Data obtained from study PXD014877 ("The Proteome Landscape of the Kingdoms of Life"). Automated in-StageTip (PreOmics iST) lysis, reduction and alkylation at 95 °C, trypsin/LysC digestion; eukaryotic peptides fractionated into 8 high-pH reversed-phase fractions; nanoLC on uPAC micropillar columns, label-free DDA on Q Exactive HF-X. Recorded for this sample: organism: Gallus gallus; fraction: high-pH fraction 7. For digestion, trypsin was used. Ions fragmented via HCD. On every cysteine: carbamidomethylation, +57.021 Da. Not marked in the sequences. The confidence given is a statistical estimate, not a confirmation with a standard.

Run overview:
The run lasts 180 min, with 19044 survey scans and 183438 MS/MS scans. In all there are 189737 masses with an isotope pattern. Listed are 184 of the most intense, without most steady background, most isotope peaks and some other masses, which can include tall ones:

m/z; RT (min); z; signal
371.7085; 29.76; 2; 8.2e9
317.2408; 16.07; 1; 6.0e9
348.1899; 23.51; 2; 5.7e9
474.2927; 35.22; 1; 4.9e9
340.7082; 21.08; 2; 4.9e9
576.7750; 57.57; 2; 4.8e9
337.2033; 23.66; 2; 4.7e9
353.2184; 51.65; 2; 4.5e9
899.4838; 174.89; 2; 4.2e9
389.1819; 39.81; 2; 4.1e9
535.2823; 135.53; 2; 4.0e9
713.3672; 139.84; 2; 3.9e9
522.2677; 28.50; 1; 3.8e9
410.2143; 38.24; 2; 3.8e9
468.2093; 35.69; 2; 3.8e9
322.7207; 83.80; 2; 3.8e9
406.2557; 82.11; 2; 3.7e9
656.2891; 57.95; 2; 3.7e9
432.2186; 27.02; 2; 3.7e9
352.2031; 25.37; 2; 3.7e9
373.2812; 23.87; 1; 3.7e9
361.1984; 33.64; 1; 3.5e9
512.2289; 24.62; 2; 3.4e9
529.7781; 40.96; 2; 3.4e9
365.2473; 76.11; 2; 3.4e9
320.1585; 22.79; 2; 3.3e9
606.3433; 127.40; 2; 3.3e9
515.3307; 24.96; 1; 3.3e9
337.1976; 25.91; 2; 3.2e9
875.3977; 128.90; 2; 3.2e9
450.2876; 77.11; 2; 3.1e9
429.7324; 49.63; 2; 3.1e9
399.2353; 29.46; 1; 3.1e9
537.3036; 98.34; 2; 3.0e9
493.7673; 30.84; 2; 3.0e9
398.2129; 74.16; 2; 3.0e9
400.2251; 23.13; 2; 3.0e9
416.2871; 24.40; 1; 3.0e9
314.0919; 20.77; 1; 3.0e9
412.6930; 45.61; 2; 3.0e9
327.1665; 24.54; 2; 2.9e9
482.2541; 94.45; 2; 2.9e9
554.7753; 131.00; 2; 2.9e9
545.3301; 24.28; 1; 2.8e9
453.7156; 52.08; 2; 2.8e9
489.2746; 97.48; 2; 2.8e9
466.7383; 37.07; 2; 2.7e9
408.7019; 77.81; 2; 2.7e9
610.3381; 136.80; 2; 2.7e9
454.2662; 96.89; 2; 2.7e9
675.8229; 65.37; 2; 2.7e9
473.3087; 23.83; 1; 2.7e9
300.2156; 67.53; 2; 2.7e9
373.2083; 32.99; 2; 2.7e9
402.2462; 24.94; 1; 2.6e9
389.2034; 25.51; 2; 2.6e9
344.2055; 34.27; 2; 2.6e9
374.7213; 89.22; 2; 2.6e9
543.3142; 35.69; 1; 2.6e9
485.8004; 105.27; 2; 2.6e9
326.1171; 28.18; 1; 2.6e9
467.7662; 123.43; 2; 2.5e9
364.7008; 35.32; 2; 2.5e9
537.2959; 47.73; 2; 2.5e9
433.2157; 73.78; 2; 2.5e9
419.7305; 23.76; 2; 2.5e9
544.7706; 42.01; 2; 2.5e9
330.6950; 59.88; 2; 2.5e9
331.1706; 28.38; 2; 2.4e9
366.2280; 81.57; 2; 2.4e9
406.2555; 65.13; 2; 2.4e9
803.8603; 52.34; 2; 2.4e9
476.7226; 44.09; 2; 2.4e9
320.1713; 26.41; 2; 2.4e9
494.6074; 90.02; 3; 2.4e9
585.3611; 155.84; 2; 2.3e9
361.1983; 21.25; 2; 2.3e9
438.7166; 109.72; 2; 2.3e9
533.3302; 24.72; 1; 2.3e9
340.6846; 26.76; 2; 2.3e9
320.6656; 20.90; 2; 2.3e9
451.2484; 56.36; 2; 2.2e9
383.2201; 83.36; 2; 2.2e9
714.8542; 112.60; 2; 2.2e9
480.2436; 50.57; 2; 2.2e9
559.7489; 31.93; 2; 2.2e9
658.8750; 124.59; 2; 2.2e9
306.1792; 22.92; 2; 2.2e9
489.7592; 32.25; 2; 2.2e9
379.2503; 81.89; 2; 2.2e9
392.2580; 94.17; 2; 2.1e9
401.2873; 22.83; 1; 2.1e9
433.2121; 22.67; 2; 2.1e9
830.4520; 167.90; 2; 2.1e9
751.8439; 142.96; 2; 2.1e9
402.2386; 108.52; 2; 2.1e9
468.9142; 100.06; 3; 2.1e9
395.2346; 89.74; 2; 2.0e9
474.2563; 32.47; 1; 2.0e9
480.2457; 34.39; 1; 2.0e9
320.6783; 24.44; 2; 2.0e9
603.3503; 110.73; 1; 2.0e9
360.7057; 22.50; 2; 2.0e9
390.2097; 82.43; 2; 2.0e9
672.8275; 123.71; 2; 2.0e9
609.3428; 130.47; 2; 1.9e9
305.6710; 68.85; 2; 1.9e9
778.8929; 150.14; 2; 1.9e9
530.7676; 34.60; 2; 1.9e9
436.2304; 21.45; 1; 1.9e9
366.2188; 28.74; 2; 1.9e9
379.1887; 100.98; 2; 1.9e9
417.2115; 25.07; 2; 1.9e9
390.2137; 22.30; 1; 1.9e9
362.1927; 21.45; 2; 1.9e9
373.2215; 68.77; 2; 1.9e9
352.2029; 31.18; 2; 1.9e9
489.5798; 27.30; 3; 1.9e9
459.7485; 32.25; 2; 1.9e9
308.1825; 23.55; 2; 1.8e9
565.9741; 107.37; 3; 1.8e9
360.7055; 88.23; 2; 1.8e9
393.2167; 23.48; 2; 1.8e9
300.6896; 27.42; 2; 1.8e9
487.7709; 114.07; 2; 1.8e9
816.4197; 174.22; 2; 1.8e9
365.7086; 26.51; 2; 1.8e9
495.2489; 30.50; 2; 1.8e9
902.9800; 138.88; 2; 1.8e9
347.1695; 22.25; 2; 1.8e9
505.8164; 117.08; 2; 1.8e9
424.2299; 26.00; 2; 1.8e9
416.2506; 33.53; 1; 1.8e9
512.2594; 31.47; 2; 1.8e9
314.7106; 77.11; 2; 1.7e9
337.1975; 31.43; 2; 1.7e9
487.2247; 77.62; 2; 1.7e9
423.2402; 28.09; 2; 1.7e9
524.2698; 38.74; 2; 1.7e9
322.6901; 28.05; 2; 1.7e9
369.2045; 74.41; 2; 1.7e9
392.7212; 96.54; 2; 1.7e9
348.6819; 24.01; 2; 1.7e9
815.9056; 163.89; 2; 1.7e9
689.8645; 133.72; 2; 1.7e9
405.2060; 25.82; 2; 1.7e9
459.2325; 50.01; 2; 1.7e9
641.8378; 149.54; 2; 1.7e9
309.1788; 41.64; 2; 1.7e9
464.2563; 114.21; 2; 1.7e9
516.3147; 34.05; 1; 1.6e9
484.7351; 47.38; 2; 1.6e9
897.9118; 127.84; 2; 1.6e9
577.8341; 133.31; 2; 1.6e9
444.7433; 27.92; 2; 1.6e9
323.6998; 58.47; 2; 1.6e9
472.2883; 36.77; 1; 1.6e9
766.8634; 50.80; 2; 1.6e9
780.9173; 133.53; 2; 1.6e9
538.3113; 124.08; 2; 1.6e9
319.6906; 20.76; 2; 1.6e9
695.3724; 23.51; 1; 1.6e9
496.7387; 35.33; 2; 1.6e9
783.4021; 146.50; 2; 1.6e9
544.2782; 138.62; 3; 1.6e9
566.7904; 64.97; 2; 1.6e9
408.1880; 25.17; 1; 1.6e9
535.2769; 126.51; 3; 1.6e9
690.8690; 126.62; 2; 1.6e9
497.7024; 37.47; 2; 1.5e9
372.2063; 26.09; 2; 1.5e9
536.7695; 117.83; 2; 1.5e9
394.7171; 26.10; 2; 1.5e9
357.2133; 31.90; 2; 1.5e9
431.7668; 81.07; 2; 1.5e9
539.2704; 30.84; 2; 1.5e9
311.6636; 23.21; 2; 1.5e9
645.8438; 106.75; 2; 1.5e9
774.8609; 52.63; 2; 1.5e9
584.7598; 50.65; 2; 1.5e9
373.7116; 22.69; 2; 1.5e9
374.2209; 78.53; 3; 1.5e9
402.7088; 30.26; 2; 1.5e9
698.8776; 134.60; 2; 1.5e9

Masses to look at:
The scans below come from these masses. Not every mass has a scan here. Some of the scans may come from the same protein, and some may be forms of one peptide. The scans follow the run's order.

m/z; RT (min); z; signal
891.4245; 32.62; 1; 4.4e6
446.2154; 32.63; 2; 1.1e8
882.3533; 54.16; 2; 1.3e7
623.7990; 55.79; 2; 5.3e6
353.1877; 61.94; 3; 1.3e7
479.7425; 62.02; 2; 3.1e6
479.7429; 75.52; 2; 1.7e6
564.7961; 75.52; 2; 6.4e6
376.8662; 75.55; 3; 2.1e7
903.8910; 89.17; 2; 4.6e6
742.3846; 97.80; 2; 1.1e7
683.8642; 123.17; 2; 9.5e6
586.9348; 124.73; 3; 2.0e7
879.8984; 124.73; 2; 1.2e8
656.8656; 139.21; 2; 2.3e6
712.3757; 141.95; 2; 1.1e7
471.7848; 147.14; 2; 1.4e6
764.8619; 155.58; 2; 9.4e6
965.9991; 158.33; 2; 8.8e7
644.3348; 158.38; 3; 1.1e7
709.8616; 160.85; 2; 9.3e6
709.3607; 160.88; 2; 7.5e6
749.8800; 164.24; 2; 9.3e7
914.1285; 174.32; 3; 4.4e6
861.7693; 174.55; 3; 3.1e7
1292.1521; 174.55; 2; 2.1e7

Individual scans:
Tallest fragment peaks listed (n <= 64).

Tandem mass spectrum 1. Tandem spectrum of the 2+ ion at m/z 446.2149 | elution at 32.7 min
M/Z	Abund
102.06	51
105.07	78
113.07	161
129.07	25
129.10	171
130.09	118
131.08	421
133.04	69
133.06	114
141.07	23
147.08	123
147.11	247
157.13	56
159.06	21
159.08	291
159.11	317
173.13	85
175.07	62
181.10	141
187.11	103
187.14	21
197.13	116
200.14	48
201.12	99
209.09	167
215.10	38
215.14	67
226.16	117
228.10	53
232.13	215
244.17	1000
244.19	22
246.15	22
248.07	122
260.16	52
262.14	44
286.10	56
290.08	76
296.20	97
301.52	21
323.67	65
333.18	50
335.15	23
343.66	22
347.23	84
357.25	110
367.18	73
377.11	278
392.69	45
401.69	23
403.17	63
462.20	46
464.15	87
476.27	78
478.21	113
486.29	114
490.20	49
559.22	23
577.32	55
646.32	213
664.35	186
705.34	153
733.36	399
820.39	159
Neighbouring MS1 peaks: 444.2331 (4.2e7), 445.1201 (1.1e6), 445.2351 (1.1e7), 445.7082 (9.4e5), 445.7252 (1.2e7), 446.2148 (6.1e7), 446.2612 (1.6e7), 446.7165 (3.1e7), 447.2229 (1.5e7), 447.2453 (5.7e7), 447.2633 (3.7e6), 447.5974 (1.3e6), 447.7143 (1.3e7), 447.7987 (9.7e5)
Ranked matches:
* ASSCEIPK, 99%
Fragment matches:
244.17: y2
131.08: a2
733.36: y6
159.08: b2
377.11: internal SCE
147.11: y1
646.32: y5
129.10: y1-18
820.39: y7
147.08: internal SS-28
248.07: internal SC
130.09: y1-17
226.16: y2-18
486.29: y4
357.25: y3
464.15: internal SSCE
290.08: internal CE
367.18: y6^2
133.04: C(cam) immonium
323.67: y5^2
403.17: internal CEI
175.07: internal SS
228.10: b3-18
102.06: E immonium
490.20: internal SCEI
401.69: y7-18^2
141.07: b2-18

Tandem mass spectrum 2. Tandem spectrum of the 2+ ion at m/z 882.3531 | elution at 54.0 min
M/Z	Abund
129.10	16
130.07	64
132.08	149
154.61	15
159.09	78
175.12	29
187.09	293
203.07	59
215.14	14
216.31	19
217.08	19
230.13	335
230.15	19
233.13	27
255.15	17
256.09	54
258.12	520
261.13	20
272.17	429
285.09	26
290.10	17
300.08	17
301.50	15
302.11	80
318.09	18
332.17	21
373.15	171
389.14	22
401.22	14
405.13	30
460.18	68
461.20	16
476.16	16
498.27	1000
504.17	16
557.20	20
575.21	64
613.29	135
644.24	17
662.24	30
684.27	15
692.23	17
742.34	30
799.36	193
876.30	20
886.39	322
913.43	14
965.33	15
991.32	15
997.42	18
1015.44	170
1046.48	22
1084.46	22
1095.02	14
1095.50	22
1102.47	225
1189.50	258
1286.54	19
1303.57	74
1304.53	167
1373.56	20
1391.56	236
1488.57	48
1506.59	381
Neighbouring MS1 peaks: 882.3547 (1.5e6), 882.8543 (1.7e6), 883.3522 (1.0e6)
Ranked matches:
* AWDSDSSESGEDPEPR, 99%
Fragment matches:
498.27: y4
258.12: b2
272.17: y2
1506.59: y14
230.13: a2
886.39: y8
1189.50: y11
1391.56: y13
1102.47: y10
799.36: y7
373.15: b3
1015.44: y9
1304.53: y12
613.29: y5
302.11: internal WD
159.09: W immonium
460.18: b4
575.21: b5
203.07: internal DS
1488.57: y14-18
662.24: b6
405.13: internal DSDS
742.34: y6
175.12: y1
1084.46: y10-18
557.20: b5-18
217.08: internal SE
997.42: y9-18
318.09: internal DSD
290.10: internal SDS
255.15: y2-17
300.08: internal DSD-18
644.24: b6-18
504.17: internal WDSD
401.22: y3

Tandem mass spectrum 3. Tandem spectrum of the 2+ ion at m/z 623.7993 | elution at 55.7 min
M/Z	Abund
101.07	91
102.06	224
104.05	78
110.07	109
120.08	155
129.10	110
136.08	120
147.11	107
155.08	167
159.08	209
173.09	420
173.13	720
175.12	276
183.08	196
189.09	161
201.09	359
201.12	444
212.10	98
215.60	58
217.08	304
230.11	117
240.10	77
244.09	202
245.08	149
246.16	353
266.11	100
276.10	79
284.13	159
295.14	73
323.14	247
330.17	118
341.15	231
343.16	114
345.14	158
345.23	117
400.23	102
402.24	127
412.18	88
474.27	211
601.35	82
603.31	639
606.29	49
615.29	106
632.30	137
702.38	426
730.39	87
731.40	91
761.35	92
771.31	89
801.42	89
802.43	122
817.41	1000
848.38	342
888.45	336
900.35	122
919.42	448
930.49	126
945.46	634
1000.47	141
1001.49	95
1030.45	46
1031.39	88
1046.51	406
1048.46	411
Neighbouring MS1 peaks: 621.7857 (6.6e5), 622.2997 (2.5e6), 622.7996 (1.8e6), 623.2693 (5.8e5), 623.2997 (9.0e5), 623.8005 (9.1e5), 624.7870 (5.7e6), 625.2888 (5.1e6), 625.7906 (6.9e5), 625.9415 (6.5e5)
Ranked matches:
* EATGADVEEVAR, 99%
Fragment matches:
817.41: y7
603.31: y5
945.46: y9
702.38: y6
173.09: a2
1046.51: y10
201.09: b2
246.16: y2
888.45: y8
175.12: y1
341.15: b4-18
102.06: a1
474.27: y4
159.08: internal TG
244.09: internal GAD
183.08: b2-18
284.13: b3-18
345.14: internal TGAD
230.11: internal ATG
345.23: y3
343.16: internal GADV
615.29: parent-17^2
212.10: internal ATG-18
412.18: b5-18

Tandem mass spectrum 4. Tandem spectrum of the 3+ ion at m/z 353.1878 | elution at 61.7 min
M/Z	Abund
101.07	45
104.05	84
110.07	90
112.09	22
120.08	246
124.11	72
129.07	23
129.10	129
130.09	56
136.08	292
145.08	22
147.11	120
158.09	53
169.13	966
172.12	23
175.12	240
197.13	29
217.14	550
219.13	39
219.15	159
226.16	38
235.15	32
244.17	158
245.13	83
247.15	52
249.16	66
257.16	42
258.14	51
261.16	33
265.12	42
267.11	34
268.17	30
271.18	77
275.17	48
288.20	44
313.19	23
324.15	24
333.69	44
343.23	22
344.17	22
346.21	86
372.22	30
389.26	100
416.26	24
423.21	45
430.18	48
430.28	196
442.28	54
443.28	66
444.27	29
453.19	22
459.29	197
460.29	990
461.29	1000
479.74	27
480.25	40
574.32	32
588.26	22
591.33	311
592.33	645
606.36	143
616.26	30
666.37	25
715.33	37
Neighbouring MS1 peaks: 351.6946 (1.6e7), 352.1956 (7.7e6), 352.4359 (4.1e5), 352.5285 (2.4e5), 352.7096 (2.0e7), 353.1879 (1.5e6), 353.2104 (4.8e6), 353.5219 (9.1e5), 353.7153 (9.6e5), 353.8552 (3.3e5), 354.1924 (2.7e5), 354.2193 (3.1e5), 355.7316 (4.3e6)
Ranked matches:
* VYEHWVPK, 90%
Fragment matches:
136.08: Y immonium
244.17: y2
129.10: y1-18
147.11: y1
110.07: H immonium
245.13: b2-18
130.09: y1-17
333.69: y5^2
226.16: y2-18
715.33: b5
235.15: a2
479.74: y7^2
666.37: y5
343.23: y3

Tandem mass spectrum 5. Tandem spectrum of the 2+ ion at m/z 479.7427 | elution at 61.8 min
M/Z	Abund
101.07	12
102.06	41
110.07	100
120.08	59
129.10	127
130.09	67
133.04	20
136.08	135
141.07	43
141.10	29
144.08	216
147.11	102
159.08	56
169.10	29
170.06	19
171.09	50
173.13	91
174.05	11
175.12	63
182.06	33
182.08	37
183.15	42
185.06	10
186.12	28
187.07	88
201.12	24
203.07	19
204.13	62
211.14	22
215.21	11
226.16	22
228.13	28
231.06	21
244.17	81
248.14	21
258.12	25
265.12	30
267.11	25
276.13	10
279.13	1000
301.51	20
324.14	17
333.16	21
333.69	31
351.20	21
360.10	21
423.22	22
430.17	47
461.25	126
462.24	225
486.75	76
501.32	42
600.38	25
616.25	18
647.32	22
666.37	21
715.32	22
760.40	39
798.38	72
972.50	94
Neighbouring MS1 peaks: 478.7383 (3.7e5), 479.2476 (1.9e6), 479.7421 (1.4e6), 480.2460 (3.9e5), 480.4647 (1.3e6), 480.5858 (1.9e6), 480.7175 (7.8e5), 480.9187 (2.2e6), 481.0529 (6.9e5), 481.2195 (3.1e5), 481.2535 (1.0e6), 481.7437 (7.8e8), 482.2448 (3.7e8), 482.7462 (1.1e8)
Compared with scan 4, this peptide measures about 99.07 Da lighter. Recurring here: scan 4's y1, y2, y5 and y5^2. Moved by the same mass: scan 4's b5 to 616.25 (b4 here).
Ranked matches:
* YEHWVPK, 65%
Fragment matches:
136.08: Y immonium
129.10: y1-18
147.11: y1
110.07: H immonium
244.17: y2
130.09: y1-17
430.17: b3
102.06: E immonium
333.69: y5^2
265.12: a2
715.32: b5
226.16: y2-18
666.37: y5
616.25: b4

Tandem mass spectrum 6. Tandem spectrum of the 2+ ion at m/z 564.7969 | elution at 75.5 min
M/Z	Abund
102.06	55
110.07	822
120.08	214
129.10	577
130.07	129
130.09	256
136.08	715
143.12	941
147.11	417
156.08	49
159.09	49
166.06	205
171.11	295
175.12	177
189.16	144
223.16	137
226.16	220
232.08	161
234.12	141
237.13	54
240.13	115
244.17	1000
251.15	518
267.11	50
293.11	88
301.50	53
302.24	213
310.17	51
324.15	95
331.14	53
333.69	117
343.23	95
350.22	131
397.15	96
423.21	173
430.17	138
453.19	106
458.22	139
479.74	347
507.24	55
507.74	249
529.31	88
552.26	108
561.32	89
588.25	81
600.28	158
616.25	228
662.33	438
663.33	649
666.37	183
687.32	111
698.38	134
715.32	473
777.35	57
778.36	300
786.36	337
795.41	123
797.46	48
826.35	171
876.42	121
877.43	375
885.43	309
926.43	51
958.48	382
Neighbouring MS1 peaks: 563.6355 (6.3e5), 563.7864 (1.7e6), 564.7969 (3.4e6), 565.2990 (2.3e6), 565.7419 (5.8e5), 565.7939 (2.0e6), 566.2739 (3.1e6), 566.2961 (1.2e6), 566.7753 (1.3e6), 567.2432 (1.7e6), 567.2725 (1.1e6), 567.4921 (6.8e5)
Compared with scan 4, this peptide measures about 71.04 Da heavier. Recurring here: scan 4's y1, y2, y3, y5, y5^2 and y7^2. Shifted by that mass: that scan's b5 to 786.36 (b6 here).
Ranked matches:
* AVYEHWVPK, 99%
Fragment matches:
244.17: y2
143.12: a2
110.07: H immonium
136.08: Y immonium
129.10: y1-18
147.11: y1
958.48: y7
479.74: y7^2
786.36: b6
885.43: b7
171.11: b2
130.09: y1-17
616.25: internal YEHW
226.16: y2-18
666.37: y5
423.21: internal HWV
600.28: b5
430.17: internal YEH
795.41: y6
333.69: y5^2
552.26: internal EHWV
453.19: internal EHW
343.23: y3
324.15: internal HW
293.11: internal YE
529.31: y4
102.06: E immonium
267.11: internal EH
159.09: W immonium

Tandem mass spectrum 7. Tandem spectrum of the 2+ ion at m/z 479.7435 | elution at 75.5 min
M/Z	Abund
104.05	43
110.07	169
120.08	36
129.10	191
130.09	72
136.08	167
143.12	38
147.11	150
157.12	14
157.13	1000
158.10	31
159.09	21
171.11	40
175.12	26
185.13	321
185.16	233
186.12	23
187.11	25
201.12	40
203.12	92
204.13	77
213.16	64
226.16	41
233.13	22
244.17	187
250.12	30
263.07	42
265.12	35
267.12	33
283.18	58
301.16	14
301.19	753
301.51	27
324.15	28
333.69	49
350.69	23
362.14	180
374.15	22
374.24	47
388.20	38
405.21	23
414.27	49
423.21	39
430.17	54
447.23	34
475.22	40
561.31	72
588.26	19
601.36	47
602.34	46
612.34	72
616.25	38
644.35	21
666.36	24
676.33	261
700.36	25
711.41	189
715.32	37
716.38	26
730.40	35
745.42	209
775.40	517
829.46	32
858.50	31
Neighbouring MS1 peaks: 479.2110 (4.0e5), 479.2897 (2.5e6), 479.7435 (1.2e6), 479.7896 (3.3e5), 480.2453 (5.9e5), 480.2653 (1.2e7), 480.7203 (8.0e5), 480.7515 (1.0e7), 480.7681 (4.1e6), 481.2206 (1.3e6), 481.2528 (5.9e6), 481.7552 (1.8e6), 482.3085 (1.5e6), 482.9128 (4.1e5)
Relative to scan 4, the neutral mass is about 99.07 Da lighter. The peaks in common include scan 4's y1, y2, y5 and y5^2. Shifted by that mass: scan 4's b5 to 616.25 (b4 here).
Ranked matches:
* YEHWVPK, 75%
Fragment matches:
129.10: y1-18
244.17: y2
110.07: H immonium
136.08: Y immonium
147.11: y1
130.09: y1-17
430.17: b3
333.69: y5^2
226.16: y2-18
616.25: b4
715.32: b5
265.12: a2
666.36: y5
159.09: W immonium
588.26: a4

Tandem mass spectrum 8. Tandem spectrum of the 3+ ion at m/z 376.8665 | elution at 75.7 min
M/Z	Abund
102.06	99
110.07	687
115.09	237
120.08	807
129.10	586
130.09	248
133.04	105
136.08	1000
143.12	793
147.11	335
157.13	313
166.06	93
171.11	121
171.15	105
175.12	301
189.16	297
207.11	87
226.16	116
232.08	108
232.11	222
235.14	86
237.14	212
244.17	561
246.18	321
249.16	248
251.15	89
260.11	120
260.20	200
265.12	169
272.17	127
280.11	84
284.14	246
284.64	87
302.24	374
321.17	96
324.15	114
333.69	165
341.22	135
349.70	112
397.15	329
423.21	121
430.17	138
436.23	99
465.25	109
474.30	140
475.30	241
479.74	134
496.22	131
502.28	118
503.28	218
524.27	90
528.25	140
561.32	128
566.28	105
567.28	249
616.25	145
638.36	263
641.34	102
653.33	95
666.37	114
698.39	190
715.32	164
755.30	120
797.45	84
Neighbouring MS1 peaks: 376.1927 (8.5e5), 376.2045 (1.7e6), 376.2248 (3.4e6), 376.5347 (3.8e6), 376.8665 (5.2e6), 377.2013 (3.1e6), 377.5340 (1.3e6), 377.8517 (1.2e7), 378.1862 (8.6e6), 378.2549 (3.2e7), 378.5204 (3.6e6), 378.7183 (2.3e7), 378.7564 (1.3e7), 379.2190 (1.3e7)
Same neutral mass as scan 6, at another charge and at about the same time. Shared peaks include that scan's b2, y1, y2, y5, y5^2 and y7^2.
Ranked matches:
* AVYEHWVPK, 98%
Fragment matches:
136.08: Y immonium
143.12: a2
110.07: H immonium
129.10: y1-18
244.17: y2
147.11: y1
130.09: y1-17
333.69: y5^2
616.25: internal YEHW
430.17: internal YEH
479.74: y7^2
171.11: b2
226.16: y2-18
666.37: y5
102.06: E immonium

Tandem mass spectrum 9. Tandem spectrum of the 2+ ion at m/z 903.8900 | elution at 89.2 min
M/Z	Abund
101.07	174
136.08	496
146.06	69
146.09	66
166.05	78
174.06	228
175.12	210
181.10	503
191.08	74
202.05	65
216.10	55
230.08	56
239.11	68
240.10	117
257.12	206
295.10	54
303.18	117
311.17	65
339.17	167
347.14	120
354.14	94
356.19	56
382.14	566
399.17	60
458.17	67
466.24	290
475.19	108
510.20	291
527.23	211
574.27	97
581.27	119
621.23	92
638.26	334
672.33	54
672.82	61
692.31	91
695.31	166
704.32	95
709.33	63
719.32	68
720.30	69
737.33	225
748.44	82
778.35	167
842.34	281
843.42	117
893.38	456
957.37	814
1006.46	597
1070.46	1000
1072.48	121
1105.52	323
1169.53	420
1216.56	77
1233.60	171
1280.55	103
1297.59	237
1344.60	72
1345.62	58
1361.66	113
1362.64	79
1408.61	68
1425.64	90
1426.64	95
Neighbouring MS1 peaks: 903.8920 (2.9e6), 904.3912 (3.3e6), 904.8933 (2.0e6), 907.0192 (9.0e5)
Ranked matches:
* YW[Dioxidation]QQVIDM[Oxidation]NDYQR, 90%
Fragment matches:
1070.46: y8
957.37: y7
1006.46: y8-64
382.14: b2
136.08: Y immonium
893.38: y7-64
1169.53: y9
638.26: b4
1105.52: y9-64
510.20: b3
466.24: y3
842.34: y6
1297.59: y10
737.33: b5
175.12: y1
257.12: internal QQ
101.07: Q immonium
778.35: y6-64
695.31: y5
347.14: internal W[Dioxidation]Q
581.27: y4
303.18: y2
475.19: internal W[Dioxidation]QQ
1280.55: y10-17
574.27: internal W[Dioxidation]QQV
1426.64: y11+i
704.32: y11-18^2
354.14: a2
621.23: b4-17
1425.64: y11
720.30: b5-17
1408.61: y11-17
719.32: b5-18
709.33: a5
356.19: internal QQV
230.08: internal ND

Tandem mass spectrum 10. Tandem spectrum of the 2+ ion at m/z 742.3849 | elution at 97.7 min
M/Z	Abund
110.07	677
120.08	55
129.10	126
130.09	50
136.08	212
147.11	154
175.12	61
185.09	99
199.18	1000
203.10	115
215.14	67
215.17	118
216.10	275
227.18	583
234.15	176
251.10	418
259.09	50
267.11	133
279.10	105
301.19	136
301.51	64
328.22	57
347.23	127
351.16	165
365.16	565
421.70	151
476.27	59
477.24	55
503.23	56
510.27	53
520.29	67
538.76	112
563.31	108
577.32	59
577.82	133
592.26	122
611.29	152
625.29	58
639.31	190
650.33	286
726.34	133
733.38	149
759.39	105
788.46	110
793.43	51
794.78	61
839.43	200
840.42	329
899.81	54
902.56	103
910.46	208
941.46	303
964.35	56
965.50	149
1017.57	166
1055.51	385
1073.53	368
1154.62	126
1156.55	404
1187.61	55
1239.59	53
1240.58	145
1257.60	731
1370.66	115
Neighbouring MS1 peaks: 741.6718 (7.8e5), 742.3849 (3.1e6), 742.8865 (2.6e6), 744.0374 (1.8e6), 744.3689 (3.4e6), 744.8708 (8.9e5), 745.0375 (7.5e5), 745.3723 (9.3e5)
Ranked matches:
* ILTTNTW[Trp->Kynurenin]SSELSK, 65%
* IITTNTW[Trp->Kynurenin]SSELSK, 25%
The sequence fits with Ile and with Leu.
Fragment matches, assuming the first:
199.18: a2
1257.60: y11
227.18: b2
1156.55: y10
1055.51: y9
840.42: y7
941.46: y8
650.33: y6
216.10: internal TN
234.15: y2
147.11: y1
733.38: parent-18^2
1240.58: y11-17
347.23: y3
129.10: y1-18
203.10: internal TT
1370.66: y12
563.31: y5
185.09: internal TT-18
215.14: internal LT
476.27: y4
328.22: b3
1239.59: y11-18
130.09: y1-17

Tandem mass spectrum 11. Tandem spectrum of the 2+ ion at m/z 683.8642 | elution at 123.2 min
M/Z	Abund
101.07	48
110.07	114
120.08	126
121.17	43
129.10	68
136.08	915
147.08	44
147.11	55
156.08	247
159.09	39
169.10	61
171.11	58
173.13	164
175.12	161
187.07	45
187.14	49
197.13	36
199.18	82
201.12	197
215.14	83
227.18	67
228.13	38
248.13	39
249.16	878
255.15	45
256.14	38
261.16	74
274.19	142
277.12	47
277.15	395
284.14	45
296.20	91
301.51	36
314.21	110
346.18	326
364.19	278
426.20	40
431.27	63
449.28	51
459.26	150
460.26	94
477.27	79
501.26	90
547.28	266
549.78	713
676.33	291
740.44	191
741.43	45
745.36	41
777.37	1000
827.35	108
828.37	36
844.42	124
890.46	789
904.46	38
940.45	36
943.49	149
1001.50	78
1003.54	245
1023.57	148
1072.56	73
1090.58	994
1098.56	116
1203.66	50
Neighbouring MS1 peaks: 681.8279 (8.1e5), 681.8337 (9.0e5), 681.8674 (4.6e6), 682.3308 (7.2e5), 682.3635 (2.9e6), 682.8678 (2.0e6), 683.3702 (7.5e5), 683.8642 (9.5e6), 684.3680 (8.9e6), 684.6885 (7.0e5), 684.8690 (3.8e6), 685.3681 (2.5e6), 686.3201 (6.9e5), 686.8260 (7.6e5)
Ranked matches:
* YLSLLTESGEVR, 99%
Fragment matches:
777.37: y7
1090.58: y10
136.08: Y immonium
249.16: a2
890.46: y8
277.15: b2
346.18: b3-18
676.33: y6
364.19: b3
547.28: y5
1003.54: y9
201.12: internal LS
173.13: internal LS-28
175.12: y1
459.26: b4-18
274.19: y2
314.21: internal LSL
296.20: internal LSL-18
215.14: internal LT
199.18: internal LL-28
477.27: b4
1072.56: y10-18
227.18: internal LL
449.28: a4
1203.66: y11
187.14: internal LT-28
187.07: internal GE
197.13: internal LT-18

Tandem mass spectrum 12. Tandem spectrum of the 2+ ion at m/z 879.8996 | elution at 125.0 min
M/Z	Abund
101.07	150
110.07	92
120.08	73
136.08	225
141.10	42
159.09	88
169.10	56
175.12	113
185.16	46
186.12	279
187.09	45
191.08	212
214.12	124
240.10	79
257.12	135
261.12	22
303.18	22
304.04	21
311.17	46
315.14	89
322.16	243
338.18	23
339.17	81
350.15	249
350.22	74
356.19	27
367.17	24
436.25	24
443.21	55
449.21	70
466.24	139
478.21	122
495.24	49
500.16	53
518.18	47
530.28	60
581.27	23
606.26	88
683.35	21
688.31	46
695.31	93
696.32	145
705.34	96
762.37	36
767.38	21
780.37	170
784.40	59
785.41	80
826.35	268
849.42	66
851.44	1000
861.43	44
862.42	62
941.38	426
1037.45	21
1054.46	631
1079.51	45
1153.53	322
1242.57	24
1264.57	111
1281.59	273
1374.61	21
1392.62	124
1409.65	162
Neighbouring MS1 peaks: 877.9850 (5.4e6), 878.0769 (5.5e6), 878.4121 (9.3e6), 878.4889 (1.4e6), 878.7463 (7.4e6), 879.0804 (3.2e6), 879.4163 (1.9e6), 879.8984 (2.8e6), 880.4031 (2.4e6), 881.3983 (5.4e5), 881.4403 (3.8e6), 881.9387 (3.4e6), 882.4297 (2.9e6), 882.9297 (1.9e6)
Relative to scan 9, this peptide measures about 47.98 Da lighter. The peaks in common include scan 9's y1, y2, y3, y4 and y5.
Ranked matches:
* YWQQVIDMNDYQR, 99%
Fragment matches:
1054.46: y8
941.38: y7
1153.53: y9
1281.59: y10
826.35: y6
350.15: b2
322.16: a2
136.08: Y immonium
1409.65: y11
101.07: Q immonium
696.32: y11-18^2
466.24: y3
257.12: internal QQ
1392.62: y11-17
478.21: b3
175.12: y1
1264.57: y10-17
705.34: b5
695.31: y5
315.14: internal WQ
606.26: b4
159.09: W immonium
449.21: y3-17
443.21: internal WQQ
688.31: b5-17
356.19: internal QQV
581.27: y4
303.18: y2

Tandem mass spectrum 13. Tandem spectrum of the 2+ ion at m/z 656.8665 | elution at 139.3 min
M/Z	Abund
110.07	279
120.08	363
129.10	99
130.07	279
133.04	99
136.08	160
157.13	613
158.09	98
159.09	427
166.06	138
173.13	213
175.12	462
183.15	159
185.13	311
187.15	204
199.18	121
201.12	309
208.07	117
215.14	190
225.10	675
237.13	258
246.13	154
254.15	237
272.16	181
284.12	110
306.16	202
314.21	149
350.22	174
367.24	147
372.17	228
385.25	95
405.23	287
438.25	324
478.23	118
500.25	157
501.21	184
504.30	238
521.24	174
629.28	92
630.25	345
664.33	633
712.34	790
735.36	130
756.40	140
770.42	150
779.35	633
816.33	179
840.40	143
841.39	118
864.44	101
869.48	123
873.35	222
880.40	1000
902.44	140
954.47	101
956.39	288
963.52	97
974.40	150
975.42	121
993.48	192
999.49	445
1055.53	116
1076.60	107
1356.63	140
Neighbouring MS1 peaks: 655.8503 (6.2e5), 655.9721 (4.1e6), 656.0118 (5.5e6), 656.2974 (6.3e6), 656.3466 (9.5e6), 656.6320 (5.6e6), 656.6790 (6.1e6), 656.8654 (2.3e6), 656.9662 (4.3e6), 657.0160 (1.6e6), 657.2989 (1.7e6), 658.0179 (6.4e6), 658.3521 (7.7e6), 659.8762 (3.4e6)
Ranked matches: none found

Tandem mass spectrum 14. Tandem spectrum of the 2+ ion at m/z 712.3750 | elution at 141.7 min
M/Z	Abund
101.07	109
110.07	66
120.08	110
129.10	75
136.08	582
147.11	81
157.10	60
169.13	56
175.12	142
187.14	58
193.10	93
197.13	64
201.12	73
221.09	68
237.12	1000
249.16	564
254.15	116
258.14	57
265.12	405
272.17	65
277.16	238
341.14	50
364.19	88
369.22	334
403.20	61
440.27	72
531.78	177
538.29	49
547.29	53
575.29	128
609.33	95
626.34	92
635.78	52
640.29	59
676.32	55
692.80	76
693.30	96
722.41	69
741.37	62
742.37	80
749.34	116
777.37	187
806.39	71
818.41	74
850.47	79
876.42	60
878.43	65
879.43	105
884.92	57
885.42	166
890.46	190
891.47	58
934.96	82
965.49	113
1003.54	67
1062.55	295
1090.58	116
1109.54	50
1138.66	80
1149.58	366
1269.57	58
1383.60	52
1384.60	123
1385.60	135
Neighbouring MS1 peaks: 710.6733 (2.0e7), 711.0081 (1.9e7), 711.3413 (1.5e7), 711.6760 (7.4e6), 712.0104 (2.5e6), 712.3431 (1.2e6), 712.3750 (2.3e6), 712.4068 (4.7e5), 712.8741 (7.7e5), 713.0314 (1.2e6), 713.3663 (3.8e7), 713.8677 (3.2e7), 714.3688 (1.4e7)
Relative to scan 11, this peptide measures about 57.02 Da heavier. The peaks in common include scan 11's y1, y6, y7, y8, y9 and y10.
Ranked matches:
* GYLSLLTESGEVR, 99%
Fragment matches:
136.08: Y immonium
890.46: y8
777.37: y7
175.12: y1
1090.58: y10
193.10: a2
221.09: b2
1003.54: y9
403.20: b4-18
676.32: y6

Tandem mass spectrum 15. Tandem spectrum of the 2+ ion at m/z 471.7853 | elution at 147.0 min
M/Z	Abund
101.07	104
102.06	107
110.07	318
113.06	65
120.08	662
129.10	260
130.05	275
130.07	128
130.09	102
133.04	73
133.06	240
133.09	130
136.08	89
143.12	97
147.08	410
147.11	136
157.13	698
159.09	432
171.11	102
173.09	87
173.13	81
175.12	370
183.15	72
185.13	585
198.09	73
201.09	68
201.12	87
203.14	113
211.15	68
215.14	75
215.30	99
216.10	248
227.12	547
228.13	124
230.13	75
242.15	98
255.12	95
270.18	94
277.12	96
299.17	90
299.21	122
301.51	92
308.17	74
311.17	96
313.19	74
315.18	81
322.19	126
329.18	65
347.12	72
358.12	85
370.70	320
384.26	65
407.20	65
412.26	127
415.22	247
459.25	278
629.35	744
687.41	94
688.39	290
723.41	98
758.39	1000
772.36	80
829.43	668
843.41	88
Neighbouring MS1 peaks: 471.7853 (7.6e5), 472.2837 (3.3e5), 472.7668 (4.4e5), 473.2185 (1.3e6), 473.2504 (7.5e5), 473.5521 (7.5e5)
Ranked matches: unassigned

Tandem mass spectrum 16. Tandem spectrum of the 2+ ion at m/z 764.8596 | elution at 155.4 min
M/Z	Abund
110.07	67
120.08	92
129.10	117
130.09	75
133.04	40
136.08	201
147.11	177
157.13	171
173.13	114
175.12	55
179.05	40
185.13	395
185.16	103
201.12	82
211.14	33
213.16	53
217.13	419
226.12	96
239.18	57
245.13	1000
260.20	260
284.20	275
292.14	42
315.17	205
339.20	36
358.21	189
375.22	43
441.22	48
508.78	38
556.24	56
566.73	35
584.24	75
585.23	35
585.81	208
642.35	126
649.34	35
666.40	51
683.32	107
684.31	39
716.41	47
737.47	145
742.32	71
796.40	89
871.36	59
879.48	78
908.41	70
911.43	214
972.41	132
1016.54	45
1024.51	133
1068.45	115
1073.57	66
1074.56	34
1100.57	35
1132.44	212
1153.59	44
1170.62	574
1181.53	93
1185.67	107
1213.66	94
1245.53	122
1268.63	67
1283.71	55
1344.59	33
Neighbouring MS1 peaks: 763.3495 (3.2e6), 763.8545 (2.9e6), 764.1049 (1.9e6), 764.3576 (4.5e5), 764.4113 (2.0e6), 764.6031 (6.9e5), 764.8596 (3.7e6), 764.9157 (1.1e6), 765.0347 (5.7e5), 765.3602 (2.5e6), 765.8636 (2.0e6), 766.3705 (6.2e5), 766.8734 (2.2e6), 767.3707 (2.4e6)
Ranked matches:
* ALVICTEWDM[Oxidation]FK, 99%
Fragment matches:
185.13: b2
284.20: b3
1132.44: y8
147.11: y1
157.13: a2
972.41: y7
1245.53: y9
129.10: y1-18
1068.45: y8-64
1181.53: y9-64
120.08: F immonium
130.09: y1-17
742.32: y5
908.41: y7-64
871.36: y6
556.24: y4
441.22: y3
133.04: C(cam) immonium
566.73: y8^2
1344.59: y10

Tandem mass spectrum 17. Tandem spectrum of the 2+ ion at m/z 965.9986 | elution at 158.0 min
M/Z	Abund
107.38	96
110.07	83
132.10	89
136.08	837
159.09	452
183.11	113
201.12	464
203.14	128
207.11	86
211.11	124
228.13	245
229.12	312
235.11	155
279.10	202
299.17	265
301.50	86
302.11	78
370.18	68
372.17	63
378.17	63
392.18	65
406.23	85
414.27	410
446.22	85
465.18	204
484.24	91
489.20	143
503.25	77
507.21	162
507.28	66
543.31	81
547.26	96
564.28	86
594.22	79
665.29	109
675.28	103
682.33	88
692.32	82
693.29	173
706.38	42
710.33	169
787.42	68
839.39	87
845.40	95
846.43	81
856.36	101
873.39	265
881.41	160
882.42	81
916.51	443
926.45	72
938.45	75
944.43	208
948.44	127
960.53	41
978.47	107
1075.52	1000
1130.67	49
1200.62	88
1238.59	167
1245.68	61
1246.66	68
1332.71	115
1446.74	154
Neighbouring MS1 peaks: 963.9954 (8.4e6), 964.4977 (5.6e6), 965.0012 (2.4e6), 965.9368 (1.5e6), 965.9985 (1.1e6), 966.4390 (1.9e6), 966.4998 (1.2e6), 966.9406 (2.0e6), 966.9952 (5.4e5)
Ranked matches:
* INAWNSDTLPIYEPGLK, 99%
Fragment matches:
136.08: Y immonium
159.09: W immonium
916.51: y8
414.27: y4
299.17: b3
228.13: b2
1446.74: y13
211.11: b2-17
1332.71: y12
543.31: y5
503.25: internal PIYE
372.17: internal NAW
1245.68: y11
706.38: y6

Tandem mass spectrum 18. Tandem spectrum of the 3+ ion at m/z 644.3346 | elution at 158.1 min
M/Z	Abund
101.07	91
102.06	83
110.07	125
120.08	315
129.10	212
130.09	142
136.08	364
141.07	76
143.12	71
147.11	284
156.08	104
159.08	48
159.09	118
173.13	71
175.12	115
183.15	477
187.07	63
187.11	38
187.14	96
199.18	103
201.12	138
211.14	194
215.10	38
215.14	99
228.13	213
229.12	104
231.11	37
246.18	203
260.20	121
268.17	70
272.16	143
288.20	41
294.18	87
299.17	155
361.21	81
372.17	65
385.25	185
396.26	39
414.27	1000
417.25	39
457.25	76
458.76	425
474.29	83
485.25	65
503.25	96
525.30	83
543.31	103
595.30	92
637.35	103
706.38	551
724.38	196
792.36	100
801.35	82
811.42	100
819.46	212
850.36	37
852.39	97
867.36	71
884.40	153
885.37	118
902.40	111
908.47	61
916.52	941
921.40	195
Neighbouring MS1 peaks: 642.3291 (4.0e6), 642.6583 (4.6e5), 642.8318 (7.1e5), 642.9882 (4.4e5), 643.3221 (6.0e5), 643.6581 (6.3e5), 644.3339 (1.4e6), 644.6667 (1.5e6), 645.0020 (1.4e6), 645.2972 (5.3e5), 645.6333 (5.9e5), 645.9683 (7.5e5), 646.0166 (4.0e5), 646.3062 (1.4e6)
The same neutral mass as scan 17, at another charge and at about the same time. Shared peaks include that scan's b2, b3, y4, y5, y6 and y8.
Ranked matches:
* INAWNSDTLPIYEPGLK, 99%
Fragment matches:
414.27: y4
916.52: y8
706.38: y6
183.15: internal LP-28
458.76: y8^2
136.08: Y immonium
147.11: y1
228.13: b2
819.46: y7
129.10: y1-18
211.14: internal LP
299.17: b3
884.40: b8-18
272.16: y5^2
130.09: y1-17
260.20: y2
159.09: W immonium
885.37: b8-17
902.40: b8
543.31: y5
215.14: internal TL
503.25: internal PIYE
187.14: internal TL-28
525.30: y5-18
102.06: E immonium
801.35: b7
268.17: internal PGL
485.25: b4
372.17: internal NAW
396.26: y4-18

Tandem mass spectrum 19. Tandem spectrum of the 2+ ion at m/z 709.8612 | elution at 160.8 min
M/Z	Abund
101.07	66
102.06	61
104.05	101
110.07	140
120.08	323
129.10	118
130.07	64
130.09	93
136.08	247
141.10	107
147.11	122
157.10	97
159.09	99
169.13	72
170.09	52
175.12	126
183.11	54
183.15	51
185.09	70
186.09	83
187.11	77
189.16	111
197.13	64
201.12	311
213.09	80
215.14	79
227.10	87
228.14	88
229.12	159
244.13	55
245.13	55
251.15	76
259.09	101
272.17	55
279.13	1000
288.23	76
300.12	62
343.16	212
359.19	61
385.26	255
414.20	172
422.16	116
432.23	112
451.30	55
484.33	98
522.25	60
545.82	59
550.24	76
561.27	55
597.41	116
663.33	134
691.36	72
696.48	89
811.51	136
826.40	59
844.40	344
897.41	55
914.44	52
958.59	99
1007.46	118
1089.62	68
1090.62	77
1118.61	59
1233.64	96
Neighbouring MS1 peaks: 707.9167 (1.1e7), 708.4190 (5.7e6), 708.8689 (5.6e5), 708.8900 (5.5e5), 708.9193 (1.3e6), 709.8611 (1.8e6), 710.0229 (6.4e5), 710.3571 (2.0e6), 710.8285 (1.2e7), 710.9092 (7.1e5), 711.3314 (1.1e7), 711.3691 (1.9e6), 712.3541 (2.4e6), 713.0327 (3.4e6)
Ranked matches:
* SPDCFDVLVPLR picked at isotope +1, 99%
Fragment matches:
120.08: F immonium
385.26: y3
811.51: y7
175.12: y1
597.41: y5
958.59: y8
484.33: y4
157.10: a2
1233.64: y10
696.48: y6
185.09: b2
300.12: b3
1118.61: y9

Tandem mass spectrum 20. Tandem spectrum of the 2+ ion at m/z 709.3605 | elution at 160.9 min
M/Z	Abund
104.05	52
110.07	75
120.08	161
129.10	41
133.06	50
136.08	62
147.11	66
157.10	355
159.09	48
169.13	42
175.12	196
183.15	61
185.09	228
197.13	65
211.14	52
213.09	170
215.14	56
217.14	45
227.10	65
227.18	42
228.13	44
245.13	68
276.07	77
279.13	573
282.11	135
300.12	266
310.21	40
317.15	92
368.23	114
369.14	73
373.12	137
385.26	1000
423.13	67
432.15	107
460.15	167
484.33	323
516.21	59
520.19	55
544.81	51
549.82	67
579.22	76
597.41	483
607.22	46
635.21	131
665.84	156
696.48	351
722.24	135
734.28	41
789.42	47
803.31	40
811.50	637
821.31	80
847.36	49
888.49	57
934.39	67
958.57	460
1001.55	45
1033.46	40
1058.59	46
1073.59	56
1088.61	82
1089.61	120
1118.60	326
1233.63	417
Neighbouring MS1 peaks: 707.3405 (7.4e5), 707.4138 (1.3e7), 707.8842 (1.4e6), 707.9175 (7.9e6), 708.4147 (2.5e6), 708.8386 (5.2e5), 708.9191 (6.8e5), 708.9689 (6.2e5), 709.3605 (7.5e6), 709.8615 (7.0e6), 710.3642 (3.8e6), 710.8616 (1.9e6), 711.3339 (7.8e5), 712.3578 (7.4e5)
Ranked matches:
* SPDCFDVLVPLR, 99%
Fragment matches:
385.26: y3
811.50: y7
597.41: y5
958.57: y8
1233.63: y10
157.10: a2
696.48: y6
1118.60: y9
484.33: y4
300.12: b3
185.09: b2
175.12: y1
213.09: internal PD
460.15: b4
120.08: F immonium
665.84: y11^2
373.12: internal PDC
722.24: b6
282.11: b3-18
368.23: y3-17
432.15: a4
821.31: b7
276.07: internal DC
423.13: internal DCF
934.39: b8
197.13: internal VP
183.15: internal PL-28
520.19: internal PDCF
211.14: internal PL
607.22: b5
169.13: internal VP-28
734.28: internal PDCFDV
803.31: b7-18
1033.46: b9
310.21: internal LVP

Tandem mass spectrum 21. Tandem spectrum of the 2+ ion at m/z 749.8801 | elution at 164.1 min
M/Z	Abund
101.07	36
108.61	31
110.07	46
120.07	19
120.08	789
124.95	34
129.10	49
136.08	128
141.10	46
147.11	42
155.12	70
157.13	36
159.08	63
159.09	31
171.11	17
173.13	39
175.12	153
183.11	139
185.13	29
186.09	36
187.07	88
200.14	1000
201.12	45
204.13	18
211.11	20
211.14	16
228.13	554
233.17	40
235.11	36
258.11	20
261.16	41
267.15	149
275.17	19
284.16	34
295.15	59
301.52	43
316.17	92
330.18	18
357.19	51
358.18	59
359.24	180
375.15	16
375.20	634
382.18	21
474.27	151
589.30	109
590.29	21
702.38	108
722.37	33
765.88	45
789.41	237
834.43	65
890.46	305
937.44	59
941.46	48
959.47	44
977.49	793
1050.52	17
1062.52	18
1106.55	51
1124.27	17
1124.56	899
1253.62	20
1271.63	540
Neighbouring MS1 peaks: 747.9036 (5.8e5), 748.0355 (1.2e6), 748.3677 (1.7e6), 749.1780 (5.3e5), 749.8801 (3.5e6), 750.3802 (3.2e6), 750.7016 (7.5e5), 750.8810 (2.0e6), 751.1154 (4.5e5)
Ranked matches:
* NLFFSTSIDDAIR, 99%
Fragment matches:
200.14: a2
1124.56: y10
977.49: y9
120.08: F immonium
375.20: b3
228.13: b2
1271.63: y11
890.46: y8
789.41: y7
359.24: y3
175.12: y1
474.27: y4
267.15: internal FF-28
183.11: internal SI-18
589.30: y5
702.38: y6
187.07: internal DA
159.08: internal DA-28
358.18: b3-17
295.15: internal FF
357.19: b3-18
1106.55: y10-18
201.12: internal SI
959.47: y9-18
261.16: internal LF
233.17: internal LF-28
173.13: internal SI-28
157.13: internal AI-28
235.11: internal FS
185.13: internal AI
382.18: internal FFS
211.11: b2-17
1253.62: y11-18

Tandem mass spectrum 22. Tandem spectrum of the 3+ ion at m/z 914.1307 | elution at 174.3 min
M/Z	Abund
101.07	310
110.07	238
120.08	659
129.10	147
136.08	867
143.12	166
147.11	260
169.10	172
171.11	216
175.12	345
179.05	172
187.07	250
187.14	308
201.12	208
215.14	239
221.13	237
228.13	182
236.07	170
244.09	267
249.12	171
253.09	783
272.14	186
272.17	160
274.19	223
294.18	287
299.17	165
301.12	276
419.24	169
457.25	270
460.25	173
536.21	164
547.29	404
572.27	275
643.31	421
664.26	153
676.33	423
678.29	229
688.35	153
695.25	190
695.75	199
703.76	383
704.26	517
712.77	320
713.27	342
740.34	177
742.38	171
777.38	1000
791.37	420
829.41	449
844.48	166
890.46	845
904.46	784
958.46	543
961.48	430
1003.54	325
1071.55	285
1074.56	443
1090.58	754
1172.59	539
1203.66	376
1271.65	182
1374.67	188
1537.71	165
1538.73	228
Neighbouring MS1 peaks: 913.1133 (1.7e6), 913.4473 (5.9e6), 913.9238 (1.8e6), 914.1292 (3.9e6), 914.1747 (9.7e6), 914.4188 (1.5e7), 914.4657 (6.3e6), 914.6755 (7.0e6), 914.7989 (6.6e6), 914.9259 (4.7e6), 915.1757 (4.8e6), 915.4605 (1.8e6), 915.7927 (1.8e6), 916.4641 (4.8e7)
Relative to scan 14, the neutral mass is about 1316.63 Da heavier. Recurring here: scan 14's y1, y6, y7, y8, y9 and y10.
Ranked matches:
* RN[Deamidated]DYQLIGIQDGYLSLLTESGEVR, 85%
* RNDYQ[Deamidated]LIGIQDGYLSLLTESGEVR, 10%
The site of the modification is ambiguous.
Fragment matches, assuming the first:
777.38: y7
136.08: Y immonium
890.46: y8
904.46: b7
1090.58: y10
1074.56: b9
961.48: b8
676.33: y6
791.37: b6
547.29: y5
1203.66: y11
175.12: y1
1003.54: y9
101.07: Q immonium
187.14: internal LT-28
301.12: internal QDG
244.09: internal QD
187.07: internal GE
215.14: internal LT
678.29: b5
274.19: y2
171.11: internal IG
201.12: internal LS
1374.67: b12
272.14: b2
460.25: y4
143.12: internal IG-28
299.17: internal GIQ

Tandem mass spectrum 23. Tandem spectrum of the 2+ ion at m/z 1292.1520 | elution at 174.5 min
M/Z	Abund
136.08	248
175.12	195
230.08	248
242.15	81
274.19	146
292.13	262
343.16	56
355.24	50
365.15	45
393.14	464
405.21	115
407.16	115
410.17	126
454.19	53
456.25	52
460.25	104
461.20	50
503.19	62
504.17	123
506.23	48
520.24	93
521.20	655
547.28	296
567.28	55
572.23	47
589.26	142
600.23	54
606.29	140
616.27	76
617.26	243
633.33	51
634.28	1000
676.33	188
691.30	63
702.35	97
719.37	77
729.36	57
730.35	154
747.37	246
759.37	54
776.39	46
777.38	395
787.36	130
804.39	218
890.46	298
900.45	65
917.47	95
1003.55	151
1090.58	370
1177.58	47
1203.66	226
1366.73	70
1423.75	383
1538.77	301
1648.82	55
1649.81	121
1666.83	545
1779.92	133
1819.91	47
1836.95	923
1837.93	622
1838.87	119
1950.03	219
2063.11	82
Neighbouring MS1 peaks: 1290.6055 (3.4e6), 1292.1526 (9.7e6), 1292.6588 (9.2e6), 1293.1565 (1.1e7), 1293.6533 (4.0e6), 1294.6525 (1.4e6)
Relative to scan 14, this peptide measures about 1159.55 Da heavier. The peaks in common include that scan's y1, y6, y7, y8, y9 and y10.
Ranked matches:
* NDYQLIGIQDGYLSLLTESGEVR, 99%
Fragment matches:
634.28: b5
1836.95: y17
521.20: b4
1666.83: y15
393.14: b3
777.38: y7
1423.75: y13
1090.58: y10
1538.77: y14
890.46: y8
547.28: y5
292.13: internal YQ
136.08: Y immonium
230.08: b2
747.37: b6
617.26: b5-17
1203.66: y11
1950.03: y18
804.39: b7
175.12: y1
676.33: y6
1003.55: y9
274.19: y2
606.29: a5
1779.92: y16
787.36: b7-17
504.17: b4-17
1649.81: y15-17
405.21: internal YQL
407.16: internal DYQ
460.25: y4
917.47: b8
520.24: internal DYQL
2063.11: y19
242.15: internal QL
719.37: a6
616.27: b5-18
1366.73: y12
900.45: b8-17
503.19: b4-18
729.36: b6-18
1648.82: y15-18
759.37: y7-18
355.24: internal QLI
1819.91: y17-17
776.39: a7
365.15: a3

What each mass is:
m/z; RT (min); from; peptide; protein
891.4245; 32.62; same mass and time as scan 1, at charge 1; ASSCEIPK; UGDH
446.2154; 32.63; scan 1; ASSCEIPK; UGDH
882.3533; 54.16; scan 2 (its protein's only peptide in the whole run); AWDSDSSESGEDPEPR; ABCD4 (rests on one peptide)
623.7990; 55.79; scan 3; EATGADVEEVAR; UGDH
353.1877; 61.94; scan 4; VYEHWVPK; UGDH
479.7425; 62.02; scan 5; YEHWVPK (uncertain); UGDH, if the peptide is right
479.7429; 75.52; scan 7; YEHWVPK (uncertain); UGDH, if the peptide is right
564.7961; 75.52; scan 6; AVYEHWVPK; UGDH
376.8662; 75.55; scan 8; AVYEHWVPK; UGDH
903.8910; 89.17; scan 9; YW[Dioxidation]QQVIDM[Oxidation]NDYQR; UGDH
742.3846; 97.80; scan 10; ILTTNTW[Trp->Kynurenin]SSELSK (I or L uncertain); UGDH (or a close relative)
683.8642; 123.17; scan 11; YLSLLTESGEVR; EIF5A2
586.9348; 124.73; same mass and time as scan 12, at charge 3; YWQQVIDMNDYQR; UGDH
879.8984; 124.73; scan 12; YWQQVIDMNDYQR; UGDH
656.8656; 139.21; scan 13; unknown; -
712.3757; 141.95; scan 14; GYLSLLTESGEVR; EIF5A2
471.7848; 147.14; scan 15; unknown; -
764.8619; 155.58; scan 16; ALVICTEWDM[Oxidation]FK; UGDH
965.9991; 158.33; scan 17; INAWNSDTLPIYEPGLK; UGDH
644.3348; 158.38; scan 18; INAWNSDTLPIYEPGLK; UGDH
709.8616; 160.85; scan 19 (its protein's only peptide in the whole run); SPDCFDVLVPLR picked at isotope +1; ITPRIP like 2 (A0A8V0ZQV3) (rests on one peptide)
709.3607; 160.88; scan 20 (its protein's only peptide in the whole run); SPDCFDVLVPLR; ITPRIP like 2 (A0A8V0ZQV3) (rests on one peptide)
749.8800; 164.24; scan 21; NLFFSTSIDDAIR; UGDH
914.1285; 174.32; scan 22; RN[Deamidated]DYQLIGIQDGYLSLLTESGEVR (site uncertain); EIF5A2
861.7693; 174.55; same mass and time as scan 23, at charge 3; NDYQLIGIQDGYLSLLTESGEVR; EIF5A2
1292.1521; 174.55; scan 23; NDYQLIGIQDGYLSLLTESGEVR; EIF5A2

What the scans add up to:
- Scans 1, 3, 4, 6, 8, 9, 10, 12, 16, 17, 18 and 21: 9 peptides of UDP-glucose 6-dehydrogenase (UGDH, Q5F3T9). These scans cover residues 42-58, 68-80, 197-205, 208-220, 242-253, 299-311, 410-421 and 474-481 of its 494 residues. 1 of the peptides could also come from a close relative. Scans 5 and 7 may belong here too.
- Scans 11, 14, 22 and 23: 4 peptides of Eukaryotic translation initiation factor 5A-2 (EIF5A2, Q07460). These scans cover residues 86-109 of its 153 residues.